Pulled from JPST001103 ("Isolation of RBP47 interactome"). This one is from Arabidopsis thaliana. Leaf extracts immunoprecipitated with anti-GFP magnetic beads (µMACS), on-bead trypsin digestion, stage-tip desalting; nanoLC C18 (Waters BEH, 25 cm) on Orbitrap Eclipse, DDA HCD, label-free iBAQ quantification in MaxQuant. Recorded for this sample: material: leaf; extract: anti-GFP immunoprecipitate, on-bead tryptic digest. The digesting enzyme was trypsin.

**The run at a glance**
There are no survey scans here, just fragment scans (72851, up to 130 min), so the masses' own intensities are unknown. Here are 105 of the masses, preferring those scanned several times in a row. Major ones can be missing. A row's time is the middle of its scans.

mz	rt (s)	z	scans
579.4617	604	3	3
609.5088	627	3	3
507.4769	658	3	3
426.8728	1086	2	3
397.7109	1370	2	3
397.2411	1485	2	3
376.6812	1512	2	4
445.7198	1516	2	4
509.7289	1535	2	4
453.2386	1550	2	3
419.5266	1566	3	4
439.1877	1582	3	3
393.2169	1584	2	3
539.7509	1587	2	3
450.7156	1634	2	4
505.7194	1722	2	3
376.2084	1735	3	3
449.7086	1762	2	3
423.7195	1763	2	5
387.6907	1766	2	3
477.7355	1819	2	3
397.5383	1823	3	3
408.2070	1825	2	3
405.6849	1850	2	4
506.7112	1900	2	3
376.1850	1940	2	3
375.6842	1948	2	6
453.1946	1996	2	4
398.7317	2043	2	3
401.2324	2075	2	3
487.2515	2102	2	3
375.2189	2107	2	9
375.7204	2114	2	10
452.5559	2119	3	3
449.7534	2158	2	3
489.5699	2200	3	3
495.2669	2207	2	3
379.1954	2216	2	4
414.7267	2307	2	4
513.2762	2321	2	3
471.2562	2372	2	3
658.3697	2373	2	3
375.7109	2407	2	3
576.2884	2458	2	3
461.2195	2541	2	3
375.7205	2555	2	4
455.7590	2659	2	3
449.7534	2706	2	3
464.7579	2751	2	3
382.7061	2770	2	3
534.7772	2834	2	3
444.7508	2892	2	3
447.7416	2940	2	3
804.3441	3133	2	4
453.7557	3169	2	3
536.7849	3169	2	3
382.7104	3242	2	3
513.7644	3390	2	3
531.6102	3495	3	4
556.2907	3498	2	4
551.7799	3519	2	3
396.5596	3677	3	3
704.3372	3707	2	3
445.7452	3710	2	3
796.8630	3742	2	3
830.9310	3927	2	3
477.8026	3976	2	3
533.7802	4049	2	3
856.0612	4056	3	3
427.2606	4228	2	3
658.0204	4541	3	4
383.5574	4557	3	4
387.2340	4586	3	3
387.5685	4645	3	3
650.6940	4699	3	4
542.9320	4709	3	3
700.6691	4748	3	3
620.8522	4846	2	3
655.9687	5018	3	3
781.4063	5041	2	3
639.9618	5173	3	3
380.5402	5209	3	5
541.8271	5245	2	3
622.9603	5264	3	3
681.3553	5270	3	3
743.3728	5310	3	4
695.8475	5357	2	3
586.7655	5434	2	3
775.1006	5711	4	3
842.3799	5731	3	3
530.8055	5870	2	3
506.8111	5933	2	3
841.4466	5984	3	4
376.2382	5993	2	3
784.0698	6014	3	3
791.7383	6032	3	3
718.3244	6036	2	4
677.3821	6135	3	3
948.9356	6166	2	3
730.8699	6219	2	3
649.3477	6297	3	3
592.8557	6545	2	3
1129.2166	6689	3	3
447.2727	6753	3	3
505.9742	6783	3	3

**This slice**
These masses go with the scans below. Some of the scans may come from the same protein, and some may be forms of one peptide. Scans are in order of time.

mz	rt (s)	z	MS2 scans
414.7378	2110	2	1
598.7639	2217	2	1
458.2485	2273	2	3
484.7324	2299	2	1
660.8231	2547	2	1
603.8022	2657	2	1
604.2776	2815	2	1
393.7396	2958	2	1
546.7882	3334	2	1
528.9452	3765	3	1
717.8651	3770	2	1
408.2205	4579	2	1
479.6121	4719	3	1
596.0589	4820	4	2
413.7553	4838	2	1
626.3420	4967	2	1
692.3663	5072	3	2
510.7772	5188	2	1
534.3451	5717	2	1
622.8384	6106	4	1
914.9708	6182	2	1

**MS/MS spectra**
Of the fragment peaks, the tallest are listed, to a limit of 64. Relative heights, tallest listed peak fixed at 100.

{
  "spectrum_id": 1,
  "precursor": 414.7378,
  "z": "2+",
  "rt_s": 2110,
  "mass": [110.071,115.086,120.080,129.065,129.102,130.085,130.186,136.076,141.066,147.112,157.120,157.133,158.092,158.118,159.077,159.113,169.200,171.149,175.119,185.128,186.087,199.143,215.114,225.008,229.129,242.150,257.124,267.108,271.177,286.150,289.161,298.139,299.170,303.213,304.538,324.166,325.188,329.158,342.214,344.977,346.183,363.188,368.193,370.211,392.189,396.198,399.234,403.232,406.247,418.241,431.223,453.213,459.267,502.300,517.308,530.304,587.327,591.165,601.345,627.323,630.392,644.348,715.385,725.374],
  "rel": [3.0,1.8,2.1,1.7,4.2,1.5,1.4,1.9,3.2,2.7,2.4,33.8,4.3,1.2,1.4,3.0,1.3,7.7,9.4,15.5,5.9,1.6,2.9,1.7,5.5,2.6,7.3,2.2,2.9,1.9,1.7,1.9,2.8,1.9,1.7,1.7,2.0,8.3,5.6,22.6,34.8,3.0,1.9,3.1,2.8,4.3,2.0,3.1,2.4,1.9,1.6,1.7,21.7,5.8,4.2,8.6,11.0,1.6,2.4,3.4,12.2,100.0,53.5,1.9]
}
Leading candidate: LAGAGVNAR
Certainty: 80%
Other possibilities: LAGGAVNAR (prob. 20%)
Matched peaks (first sequence): y7+ 644.35, y8+ 715.39, a2+ 157.13, y4+ 459.27, b2+ 185.13, y6+ 587.33, y1+ 175.12, int. AGAG 257.12, int. NA 186.09, a5+ 342.21, y2-NH3+ 229.13, y1-NH3+ 158.09, y7-NH3+ 627.32, b5+ 370.21, b3+ 242.15, int. AG 129.07

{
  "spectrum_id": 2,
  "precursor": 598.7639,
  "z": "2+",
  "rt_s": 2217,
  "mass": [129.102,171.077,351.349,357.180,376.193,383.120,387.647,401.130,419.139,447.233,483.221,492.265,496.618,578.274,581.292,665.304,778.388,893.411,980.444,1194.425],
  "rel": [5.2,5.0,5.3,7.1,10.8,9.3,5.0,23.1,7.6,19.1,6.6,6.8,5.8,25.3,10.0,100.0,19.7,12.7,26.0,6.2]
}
Leading candidate: ESSDISMANSR
Certainty: 99%
Other possibilities: none
Matched peaks: y6+ 665.30, y9+ 980.44, y5+ 578.27, b4-H2O+ 401.13, y7+ 778.39, y4+ 447.23, y8+ 893.41, y3+ 376.19, b4+ 419.14

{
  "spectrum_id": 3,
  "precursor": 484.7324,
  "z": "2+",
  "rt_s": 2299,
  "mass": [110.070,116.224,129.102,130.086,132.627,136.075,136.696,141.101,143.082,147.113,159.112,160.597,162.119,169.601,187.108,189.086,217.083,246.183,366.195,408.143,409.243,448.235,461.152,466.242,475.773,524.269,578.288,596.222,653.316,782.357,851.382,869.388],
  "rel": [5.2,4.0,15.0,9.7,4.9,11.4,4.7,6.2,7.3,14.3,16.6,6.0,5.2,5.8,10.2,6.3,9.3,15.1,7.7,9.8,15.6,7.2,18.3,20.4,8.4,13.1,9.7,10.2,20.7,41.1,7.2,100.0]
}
Leading candidate: VSEEDYVK
Certainty: 99%
Other possibilities: none
Matched peaks: y7+ 869.39, y6+ 782.36, y5+ 653.32, int. SEED 461.15, a2+ 159.11, y3+ 409.24, y2+ 246.18, y1-H2O+ 129.10, y1+ 147.11, y4+ 524.27, Y immonium 136.08, b2+ 187.11, int. EDY 408.14, y1-NH3+ 130.09, int. SE 217.08, y7-H2O+ 851.38, int. SE-CO 189.09

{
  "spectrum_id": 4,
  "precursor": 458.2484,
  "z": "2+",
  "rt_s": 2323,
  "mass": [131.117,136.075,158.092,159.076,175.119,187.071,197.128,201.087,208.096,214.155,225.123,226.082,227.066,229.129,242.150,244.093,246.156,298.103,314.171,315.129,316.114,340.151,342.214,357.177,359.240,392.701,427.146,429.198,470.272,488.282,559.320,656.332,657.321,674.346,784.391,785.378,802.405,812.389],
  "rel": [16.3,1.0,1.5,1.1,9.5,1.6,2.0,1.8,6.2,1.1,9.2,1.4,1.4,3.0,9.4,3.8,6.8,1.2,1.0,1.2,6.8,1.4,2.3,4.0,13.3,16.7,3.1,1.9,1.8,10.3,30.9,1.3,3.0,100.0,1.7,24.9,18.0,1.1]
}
Leading candidate: IQDEAALR
Certainty: 55%
Other possibilities: QIDEAALR (prob. 15%)
Matched peaks (first sequence): y6+ 674.35, y5+ 559.32, y7-NH3+ 785.38, y7+ 802.41, y7-H2O++ 392.70, y3+ 359.24, y1+ 175.12, b2+ 242.15, b2-NH3+ 225.12, int. DEA 316.11, b3+ 357.18, int. QD 244.09, y6-NH3+ 657.32, y3-NH3+ 342.21, int. EA 201.09, y7-H2O+ 784.39, y1-NH3+ 158.09, b3-NH3+ 340.15, y6-H2O+ 656.33, int. DEA-H2O 298.10, a2+ 214.16

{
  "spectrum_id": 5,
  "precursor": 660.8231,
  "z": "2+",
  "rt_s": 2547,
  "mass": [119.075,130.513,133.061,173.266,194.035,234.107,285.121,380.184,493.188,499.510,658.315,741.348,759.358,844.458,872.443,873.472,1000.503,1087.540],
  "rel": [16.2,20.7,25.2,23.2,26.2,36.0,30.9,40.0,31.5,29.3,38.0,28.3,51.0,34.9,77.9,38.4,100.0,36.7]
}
Leading candidate: RDEGSITIQSTN
Certainty: 99%
Other possibilities: none
Matched peaks: b9+ 1000.50, b8+ 872.44, b7+ 759.36, b7++ 380.18, b6+ 658.32, b10+ 1087.54, y2+ 234.11, b7-H2O+ 741.35, y1+ 133.06

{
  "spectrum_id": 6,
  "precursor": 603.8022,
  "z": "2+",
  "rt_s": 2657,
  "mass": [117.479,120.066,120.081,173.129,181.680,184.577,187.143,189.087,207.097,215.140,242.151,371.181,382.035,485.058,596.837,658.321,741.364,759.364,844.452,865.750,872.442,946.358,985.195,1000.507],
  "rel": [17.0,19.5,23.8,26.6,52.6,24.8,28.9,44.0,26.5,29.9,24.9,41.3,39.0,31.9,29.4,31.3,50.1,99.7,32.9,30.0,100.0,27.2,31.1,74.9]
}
Against scan 5, the neutral mass is about 114.04 Da lighter. Recurring here: scan 5's b6+, b7+, b8+ and b9+. Shifted by that mass: that scan's y2+ to 120.07 (y1+ here).
Leading candidate: RDEGSITIQST
Certainty: 99%
Other possibilities: none
Matched peaks: b8+ 872.44, b7+ 759.36, b9+ 1000.51, y2-H2O+ 189.09, b7-H2O++ 371.18, a8+ 844.45, b6+ 658.32, int. IT 215.14, int. IT-CO 187.14, y2+ 207.10, int. IQ 242.15, y1+ 120.07

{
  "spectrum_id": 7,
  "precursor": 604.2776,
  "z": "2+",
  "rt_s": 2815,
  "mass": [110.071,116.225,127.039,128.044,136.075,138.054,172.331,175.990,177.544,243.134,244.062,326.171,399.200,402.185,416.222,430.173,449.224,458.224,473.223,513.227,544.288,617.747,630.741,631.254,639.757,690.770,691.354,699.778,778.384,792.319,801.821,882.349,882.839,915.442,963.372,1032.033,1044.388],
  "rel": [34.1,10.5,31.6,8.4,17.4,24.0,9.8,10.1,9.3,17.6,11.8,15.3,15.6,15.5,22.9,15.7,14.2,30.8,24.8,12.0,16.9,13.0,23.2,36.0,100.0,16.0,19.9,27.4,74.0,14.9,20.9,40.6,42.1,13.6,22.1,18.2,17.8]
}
Leading candidate: [+42.0106]-SYHSFQPGSR
Certainty: 99%
Other possibilities: none
Matched peaks: y7+ 778.38, H immonium 110.07, y8++ 458.22, y4+ 416.22, y6+ 691.35, Y immonium 136.08, y5+ 544.29, b3+ 430.17, y4-NH3+ 399.20, b6+ 792.32, y8-H2O++ 449.22, y8+ 915.44

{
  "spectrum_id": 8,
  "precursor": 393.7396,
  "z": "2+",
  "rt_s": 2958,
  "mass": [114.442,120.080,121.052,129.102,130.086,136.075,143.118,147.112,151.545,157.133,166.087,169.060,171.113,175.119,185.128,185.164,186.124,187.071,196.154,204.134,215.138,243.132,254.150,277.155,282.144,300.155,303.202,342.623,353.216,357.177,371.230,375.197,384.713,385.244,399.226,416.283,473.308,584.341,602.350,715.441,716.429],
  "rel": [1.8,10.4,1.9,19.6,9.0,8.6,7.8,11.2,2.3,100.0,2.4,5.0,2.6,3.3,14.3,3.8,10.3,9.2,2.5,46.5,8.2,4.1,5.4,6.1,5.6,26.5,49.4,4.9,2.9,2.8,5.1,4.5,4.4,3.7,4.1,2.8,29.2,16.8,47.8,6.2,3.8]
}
Leading candidate: ALEGIVGK
Certainty: 99%
Other possibilities: none
Matched peaks: a2+ 157.13, y3+ 303.20, y6+ 602.35, y2+ 204.13, y5+ 473.31, int. LEG 300.16, y1-H2O+ 129.10, y6-H2O+ 584.34, b2+ 185.13, y1+ 147.11, y2-H2O+ 186.12, int. EG 187.07, y1-NH3+ 130.09, int. LE-CO 215.14, int. GI-CO 143.12, y7+ 715.44, int. LEG-H2O 282.14, int. EG-H2O 169.06, int. EGIV 399.23, int. LE 243.13, y4+ 416.28, int. GI 171.11

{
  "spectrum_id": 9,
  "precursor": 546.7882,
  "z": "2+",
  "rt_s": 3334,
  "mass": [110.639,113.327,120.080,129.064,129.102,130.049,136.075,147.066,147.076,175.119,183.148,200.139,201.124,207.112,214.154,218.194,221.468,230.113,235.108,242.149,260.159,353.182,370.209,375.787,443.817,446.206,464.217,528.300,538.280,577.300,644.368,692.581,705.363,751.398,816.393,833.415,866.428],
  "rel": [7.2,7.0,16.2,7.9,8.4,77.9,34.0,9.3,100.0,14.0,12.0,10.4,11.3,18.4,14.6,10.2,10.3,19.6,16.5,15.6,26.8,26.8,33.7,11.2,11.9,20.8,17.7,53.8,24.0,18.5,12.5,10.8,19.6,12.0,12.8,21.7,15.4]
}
Leading candidate: YATQLQQIQ
Certainty: 99%
Other possibilities: none
Matched peaks: y1+ 147.08, y1-NH3+ 130.05, Y immonium 136.08, y3-H2O+ 370.21, y2+ 260.16, precursor-NH3++ 538.28, b7+ 833.42, b4-H2O+ 446.21, int. TQ 230.11, b6+ 705.36, b5+ 577.30, a2+ 207.11, b4+ 464.22, b2+ 235.11, y2-H2O+ 242.15, b7-NH3+ 816.39, y1-H2O+ 129.06

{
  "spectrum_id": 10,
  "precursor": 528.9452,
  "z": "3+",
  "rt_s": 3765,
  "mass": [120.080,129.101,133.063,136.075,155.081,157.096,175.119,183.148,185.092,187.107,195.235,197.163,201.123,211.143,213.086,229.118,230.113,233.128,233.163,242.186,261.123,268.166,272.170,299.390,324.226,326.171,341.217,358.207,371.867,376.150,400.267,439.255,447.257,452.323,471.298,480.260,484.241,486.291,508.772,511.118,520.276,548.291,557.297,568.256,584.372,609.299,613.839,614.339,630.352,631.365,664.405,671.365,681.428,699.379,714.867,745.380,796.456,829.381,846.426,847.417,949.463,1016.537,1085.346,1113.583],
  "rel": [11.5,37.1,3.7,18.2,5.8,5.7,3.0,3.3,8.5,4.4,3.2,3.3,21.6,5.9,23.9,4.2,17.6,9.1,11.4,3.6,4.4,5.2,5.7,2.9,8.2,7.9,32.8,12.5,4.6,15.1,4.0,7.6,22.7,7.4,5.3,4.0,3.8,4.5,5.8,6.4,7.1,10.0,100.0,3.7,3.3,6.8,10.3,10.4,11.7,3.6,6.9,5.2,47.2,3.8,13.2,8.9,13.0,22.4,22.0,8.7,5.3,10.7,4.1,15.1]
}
Leading candidate: GVSDLPGLTDTEKPR
Certainty: 99%
Other possibilities: none
Matched peaks: y10++ 557.30, a2+ 129.10, y7+ 846.43, y10+ 1113.58, y13++ 714.87, y5+ 630.35, y9+ 1016.54, y11++ 13C 614.34, y11++ 613.84, y10-H2O++ 548.29, y6+ 745.38, int. DLP 326.17, y9++ 508.77, y2+ 272.17, b2+ 157.10, int. LPG 268.17, y8++ 480.26, y3+ 400.27, int. PGLTD 484.24, y1+ 175.12

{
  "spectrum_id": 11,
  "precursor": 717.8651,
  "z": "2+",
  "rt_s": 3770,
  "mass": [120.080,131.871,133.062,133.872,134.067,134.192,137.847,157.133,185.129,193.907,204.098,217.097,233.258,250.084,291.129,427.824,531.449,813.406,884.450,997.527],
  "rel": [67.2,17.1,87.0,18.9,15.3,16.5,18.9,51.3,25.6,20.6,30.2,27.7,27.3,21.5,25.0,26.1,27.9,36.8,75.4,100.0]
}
Leading candidate: ALAGQKDEALFSAN
Certainty: 99%
Other possibilities: none
Matched peaks: b10+ 997.53, y1+ 133.06, b9+ 884.45, F immonium 120.08, a2+ 157.13, b8+ 813.41, y2+ 204.10, b2+ 185.13, y3+ 291.13, y1+ 13C 134.07

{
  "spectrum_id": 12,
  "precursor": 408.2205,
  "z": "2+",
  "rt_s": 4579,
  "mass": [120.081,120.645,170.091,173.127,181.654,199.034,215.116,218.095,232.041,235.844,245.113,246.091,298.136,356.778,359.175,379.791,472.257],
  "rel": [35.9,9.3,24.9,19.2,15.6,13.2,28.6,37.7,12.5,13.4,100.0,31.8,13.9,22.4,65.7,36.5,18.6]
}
Leading candidate: NMIIVPE
Certainty: 95%
Other possibilities: none
Matched peaks: y2+ 245.11, b3+ 359.18, a2+ 218.10, b2+ 246.09, b4+ 472.26

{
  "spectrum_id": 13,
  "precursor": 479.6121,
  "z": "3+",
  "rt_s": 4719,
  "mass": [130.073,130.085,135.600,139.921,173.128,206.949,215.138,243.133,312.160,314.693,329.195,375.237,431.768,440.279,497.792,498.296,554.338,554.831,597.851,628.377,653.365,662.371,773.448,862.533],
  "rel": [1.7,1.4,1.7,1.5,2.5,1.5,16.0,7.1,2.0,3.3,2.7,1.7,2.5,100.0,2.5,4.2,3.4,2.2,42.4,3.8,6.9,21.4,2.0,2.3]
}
Leading candidate: IESLDPALLRPGR
Certainty: 99%
Other possibilities: none
Matched peaks: y8++ 440.28, y11++ 597.85, y12++ 662.37, a2+ 215.14, b2+ 243.13, y12-H2O++ 653.37, y10++ 554.34, y3+ 329.20, y9++ 497.79, y8-NH3++ 431.77, y8-NH3+ 862.53

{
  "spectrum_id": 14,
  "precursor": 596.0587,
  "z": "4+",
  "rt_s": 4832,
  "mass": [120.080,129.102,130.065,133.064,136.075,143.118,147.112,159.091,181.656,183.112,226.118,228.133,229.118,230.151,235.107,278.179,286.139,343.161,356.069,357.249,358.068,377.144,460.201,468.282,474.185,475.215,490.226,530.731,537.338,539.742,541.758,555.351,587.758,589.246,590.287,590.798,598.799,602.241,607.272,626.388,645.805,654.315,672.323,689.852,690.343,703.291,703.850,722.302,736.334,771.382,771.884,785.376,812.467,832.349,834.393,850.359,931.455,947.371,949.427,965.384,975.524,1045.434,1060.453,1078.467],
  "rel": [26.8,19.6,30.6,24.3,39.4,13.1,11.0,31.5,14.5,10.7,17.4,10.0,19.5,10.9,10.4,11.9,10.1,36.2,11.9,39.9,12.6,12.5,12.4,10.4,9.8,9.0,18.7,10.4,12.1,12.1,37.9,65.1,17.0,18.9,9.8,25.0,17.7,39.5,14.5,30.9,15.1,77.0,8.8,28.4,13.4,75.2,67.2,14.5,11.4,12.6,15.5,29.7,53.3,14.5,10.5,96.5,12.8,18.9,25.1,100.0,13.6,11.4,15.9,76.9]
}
Leading candidate: SREPEKEPEPQVYWAPTPLK
Certainty: 99%
Other possibilities: none
Matched peaks: b11++ 654.32, b12++ 703.85, y5+ 555.35, y7+ 812.47, y3+ 357.25, Y immonium 136.08, b9++ 541.76, W immonium 159.09, y6+ 626.39, b13++ 785.38, y1-H2O+ 129.10, b11-NH3++ 645.81, y8+ 975.52, y5-H2O+ 537.34, y5++ 278.18, y1+ 147.11, b10++ 590.29

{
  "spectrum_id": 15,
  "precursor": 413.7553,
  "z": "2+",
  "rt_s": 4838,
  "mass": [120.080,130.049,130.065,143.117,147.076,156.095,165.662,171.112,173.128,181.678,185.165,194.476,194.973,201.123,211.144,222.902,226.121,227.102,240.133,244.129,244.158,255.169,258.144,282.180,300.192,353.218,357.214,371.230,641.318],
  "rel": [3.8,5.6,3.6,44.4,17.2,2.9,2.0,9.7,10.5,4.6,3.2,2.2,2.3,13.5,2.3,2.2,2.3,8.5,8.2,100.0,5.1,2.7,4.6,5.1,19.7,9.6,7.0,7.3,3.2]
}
Leading candidate: AVSLVLPQ
Certainty: 99%
Other possibilities: none
Matched peaks: y2+ 244.13, a2+ 143.12, int. VSL 300.19, y1+ 147.08, int. SL 201.12, int. SL-CO 173.13, b2+ 171.11, b4-H2O+ 353.22, y2-NH3+ 227.10, b3-H2O+ 240.13, b4+ 371.23, y3+ 357.21, y1-NH3+ 130.05, int. VSL-H2O 282.18, b3+ 258.14, int. LP 211.14

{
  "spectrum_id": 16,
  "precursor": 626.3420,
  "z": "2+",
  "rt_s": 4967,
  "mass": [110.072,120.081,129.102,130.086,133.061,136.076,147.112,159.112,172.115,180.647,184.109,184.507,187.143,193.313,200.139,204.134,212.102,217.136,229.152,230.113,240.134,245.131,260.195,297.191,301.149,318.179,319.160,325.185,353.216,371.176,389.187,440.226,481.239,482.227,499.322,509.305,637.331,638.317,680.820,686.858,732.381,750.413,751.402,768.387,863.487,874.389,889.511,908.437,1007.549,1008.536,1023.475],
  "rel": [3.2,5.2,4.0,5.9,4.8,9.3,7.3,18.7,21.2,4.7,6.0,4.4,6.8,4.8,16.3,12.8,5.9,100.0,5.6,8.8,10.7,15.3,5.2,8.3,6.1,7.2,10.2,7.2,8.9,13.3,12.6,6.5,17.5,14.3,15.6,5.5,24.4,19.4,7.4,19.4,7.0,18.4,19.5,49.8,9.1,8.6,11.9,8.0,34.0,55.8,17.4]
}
Leading candidate: MIGSIIGVYNGK
Certainty: 99%
Other possibilities: none
Matched peaks: a2+ 217.14, y10+ 1007.55, y6+ 637.33, y7+ 750.41, y4+ 481.24, b2+ 245.13, b4-H2O+ 371.18, y2+ 204.13, b4+ 389.19, Y immonium 136.08, y8+ 863.49, y1+ 147.11, y3+ 318.18, y3-NH3+ 301.15, y1-NH3+ 130.09, y1-H2O+ 129.10

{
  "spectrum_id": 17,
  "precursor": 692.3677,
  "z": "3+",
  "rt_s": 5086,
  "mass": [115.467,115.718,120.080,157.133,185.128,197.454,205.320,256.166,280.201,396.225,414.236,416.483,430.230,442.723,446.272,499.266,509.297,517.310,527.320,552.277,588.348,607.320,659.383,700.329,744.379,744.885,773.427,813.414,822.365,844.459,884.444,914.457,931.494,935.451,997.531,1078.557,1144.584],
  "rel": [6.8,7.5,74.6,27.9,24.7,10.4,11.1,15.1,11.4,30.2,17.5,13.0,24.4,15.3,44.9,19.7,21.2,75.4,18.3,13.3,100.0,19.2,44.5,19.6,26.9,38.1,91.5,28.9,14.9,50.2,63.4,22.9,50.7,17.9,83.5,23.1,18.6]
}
Against scan 11, this peptide measures about 640.37 Da heavier. Recurring here: that scan's b2+, b8+, b9+ and b10+. Shifted by that mass: scan 11's y1+ to 773.43 (y8+ here), y2+ to 844.46 (y9+ here), y3+ to 931.49 (y10+ here).
Leading candidate: ALAGQKDEALFSANAAALASR
Certainty: 99%
Other possibilities: none
Matched peaks: y6+ 588.35, y8+ 773.43, b10+ 997.53, y5+ 517.31, F immonium 120.08, b9+ 884.44, y10+ 931.49, y9+ 844.46, y4+ 446.27, y7+ 659.38, y15-H2O++ 744.89, b8+ 813.41, a2+ 157.13, b15++ 744.38, b2+ 185.13, y11+ 1078.56, y10-NH3+ 914.46, b10++ 499.27, b12-H2O++ 607.32, b11+ 1144.58, b9++ 442.72, b3+ 256.17

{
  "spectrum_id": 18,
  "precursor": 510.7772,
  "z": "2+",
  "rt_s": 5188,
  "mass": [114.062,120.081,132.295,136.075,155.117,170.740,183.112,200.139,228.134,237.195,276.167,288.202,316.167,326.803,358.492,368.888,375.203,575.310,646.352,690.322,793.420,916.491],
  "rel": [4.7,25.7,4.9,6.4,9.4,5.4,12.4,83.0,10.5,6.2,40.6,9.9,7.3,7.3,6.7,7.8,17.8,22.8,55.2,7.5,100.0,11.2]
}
Leading candidate: NLFAALDTR
Certainty: 99%
Other possibilities: none
Matched peaks: y7+ 793.42, a2+ 200.14, y6+ 646.35, y2+ 276.17, F immonium 120.08, y5+ 575.31, b3+ 375.20, b2+ 228.13

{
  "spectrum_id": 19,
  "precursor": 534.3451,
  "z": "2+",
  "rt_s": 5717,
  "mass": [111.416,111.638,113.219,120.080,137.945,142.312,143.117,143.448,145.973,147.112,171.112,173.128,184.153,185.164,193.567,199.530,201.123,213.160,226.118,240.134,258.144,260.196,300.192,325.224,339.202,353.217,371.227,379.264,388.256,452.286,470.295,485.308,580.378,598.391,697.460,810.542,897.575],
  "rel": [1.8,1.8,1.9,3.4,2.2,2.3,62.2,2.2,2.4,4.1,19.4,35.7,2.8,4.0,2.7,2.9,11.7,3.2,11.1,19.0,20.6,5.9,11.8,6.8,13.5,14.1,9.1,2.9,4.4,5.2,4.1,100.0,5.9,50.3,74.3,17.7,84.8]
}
Relative to scan 15, this peptide measures about 241.18 Da heavier. The peaks in common include scan 15's b2+, b3+ and b4+. Shifted by that mass: that scan's y1+ to 388.26 (y3+ here), y2+ to 485.31 (y4+ here), y3+ to 598.39 (y5+ here).
Leading candidate: AVSLVLPQLK
Certainty: 99%
Other possibilities: none
Matched peaks: y4+ 485.31, y8+ 897.58, y6+ 697.46, a2+ 143.12, y5+ 598.39, int. SL-CO 173.13, b3+ 258.14, b2+ 171.11, b3-H2O+ 240.13, y7+ 810.54, b4-H2O+ 353.22, int. LPQ 339.20, int. VSL 300.19, int. SL 201.12, int. PQ 226.12, b4+ 371.23, y2+ 260.20, b5-H2O+ 452.29, y3+ 388.26, b5+ 470.30, y1+ 147.11, int. LV-CO 185.16, int. LV 213.16

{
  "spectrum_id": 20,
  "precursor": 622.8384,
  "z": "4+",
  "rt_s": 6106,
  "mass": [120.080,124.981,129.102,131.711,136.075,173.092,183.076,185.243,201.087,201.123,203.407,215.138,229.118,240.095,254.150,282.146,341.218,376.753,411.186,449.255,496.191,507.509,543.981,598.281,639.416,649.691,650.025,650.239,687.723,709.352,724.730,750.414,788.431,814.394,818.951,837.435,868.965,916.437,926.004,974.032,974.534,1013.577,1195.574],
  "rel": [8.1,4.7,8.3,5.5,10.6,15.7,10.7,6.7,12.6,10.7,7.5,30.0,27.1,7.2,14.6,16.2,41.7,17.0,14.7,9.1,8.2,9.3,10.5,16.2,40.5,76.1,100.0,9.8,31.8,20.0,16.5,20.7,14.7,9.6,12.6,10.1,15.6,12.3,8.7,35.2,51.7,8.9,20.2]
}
Leading candidate: EAVELPLTHPELYEDIGIKPPK
Certainty: 90%
Other possibilities: none
Matched peaks: y17+++ 13C 650.03, y17+++ 649.69, y17++ 13C 974.53, y3+ 341.22, y6+ 639.42, y17++ 974.03, y7++ 376.75, b3-H2O+ 282.15, a2+ 173.09, y15++ 868.97, b4-H2O+ 411.19, b2+ 201.09, b2-H2O+ 183.08, Y immonium 136.08, y1-H2O+ 129.10

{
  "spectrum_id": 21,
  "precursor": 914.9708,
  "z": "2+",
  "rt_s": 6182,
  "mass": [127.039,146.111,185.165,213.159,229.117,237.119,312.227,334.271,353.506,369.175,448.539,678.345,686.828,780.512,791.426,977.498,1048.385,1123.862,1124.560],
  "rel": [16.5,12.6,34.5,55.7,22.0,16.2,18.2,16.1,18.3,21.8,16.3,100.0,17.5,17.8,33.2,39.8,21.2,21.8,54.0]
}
Leading candidate: VLVETYFADIPAEAYK
Certainty: 90%
Other possibilities: none
Matched peaks: y6+ 678.35, b2+ 213.16, y10+ 1124.56, y9+ 977.50, a2+ 185.17, y7+ 791.43, int. VE 229.12, int. PAEA 369.18, b3+ 312.23

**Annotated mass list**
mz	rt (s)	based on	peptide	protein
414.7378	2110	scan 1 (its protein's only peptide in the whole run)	LAGAGVNAR (uncertain)	Phosphotransferase (A0A1P8ARU2), if the peptide is right (rests on one peptide)
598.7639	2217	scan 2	ESSDISMANSR	RPL19A
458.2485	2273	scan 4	IQDEAALR (uncertain)	-
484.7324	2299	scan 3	VSEEDYVK	MS1
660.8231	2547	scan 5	RDEGSITIQSTN	Expressed protein (Q9SL96)
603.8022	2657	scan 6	RDEGSITIQST	Expressed protein (Q9SL96)
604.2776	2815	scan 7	[+42.0106]-SYHSFQPGSR	-
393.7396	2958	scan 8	ALEGIVGK	MS1
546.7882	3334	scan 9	YATQLQQIQ	-
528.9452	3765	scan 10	GVSDLPGLTDTEKPR	RPS6B
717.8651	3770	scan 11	ALAGQKDEALFSAN	MS1
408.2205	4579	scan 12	NMIIVPE	RPS15A (or a close relative)
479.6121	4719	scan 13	IESLDPALLRPGR	RPT2A (or a close relative)
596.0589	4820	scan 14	SREPEKEPEPQVYWAPTPLK	Expressed protein (Q9SL96)
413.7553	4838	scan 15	AVSLVLPQ	GAPB
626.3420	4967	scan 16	MIGSIIGVYNGK	RPS15A (or a close relative)
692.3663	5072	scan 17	ALAGQKDEALFSANAAALASR	MS1
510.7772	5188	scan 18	NLFAALDTR	Expressed protein (Q9SL96)
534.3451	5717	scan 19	AVSLVLPQLK	GAPB
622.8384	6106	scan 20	EAVELPLTHPELYEDIGIKPPK	RPT2A (or a close relative)
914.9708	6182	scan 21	VLVETYFADIPAEAYK	MS1 (or a close relative)

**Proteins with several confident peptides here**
- Scans 3, 8, 11, 17 and 21: 5 peptides of 5-methyltetrahydropteroyltriglutamate--homocysteine methyltransferase 1 (MS1, O50008). These scans cover residues 238-253, 312-319, 367-387 and 458-465 of its 765 residues. 1 of the peptides could also come from a close relative.
- Scans 5, 6, 14 and 18: 4 peptides of Expressed protein (At2g25670, Q9SL96). These scans cover residues 8-27 and 45-64 of its 318 residues.
- Scans 12 and 16: 2 peptides of Small ribosomal subunit protein uS19u (RPS15A, Q08112). These scans cover residues 89-107 of its 152 residues. Each could also come from a close relative.
- Scans 13 and 20: 2 peptides of 26S proteasome regulatory subunit 4 homolog A (RPT2A, Q9SZD4). These scans cover residues 202-223 and 337-349 of its 443 residues. Each could also come from a close relative.
- Scans 15 and 19: 2 peptides of Glyceraldehyde-3-phosphate dehydrogenase GAPB, chloroplastic (GAPB, P25857). These scans cover residues 298-307 of its 447 residues.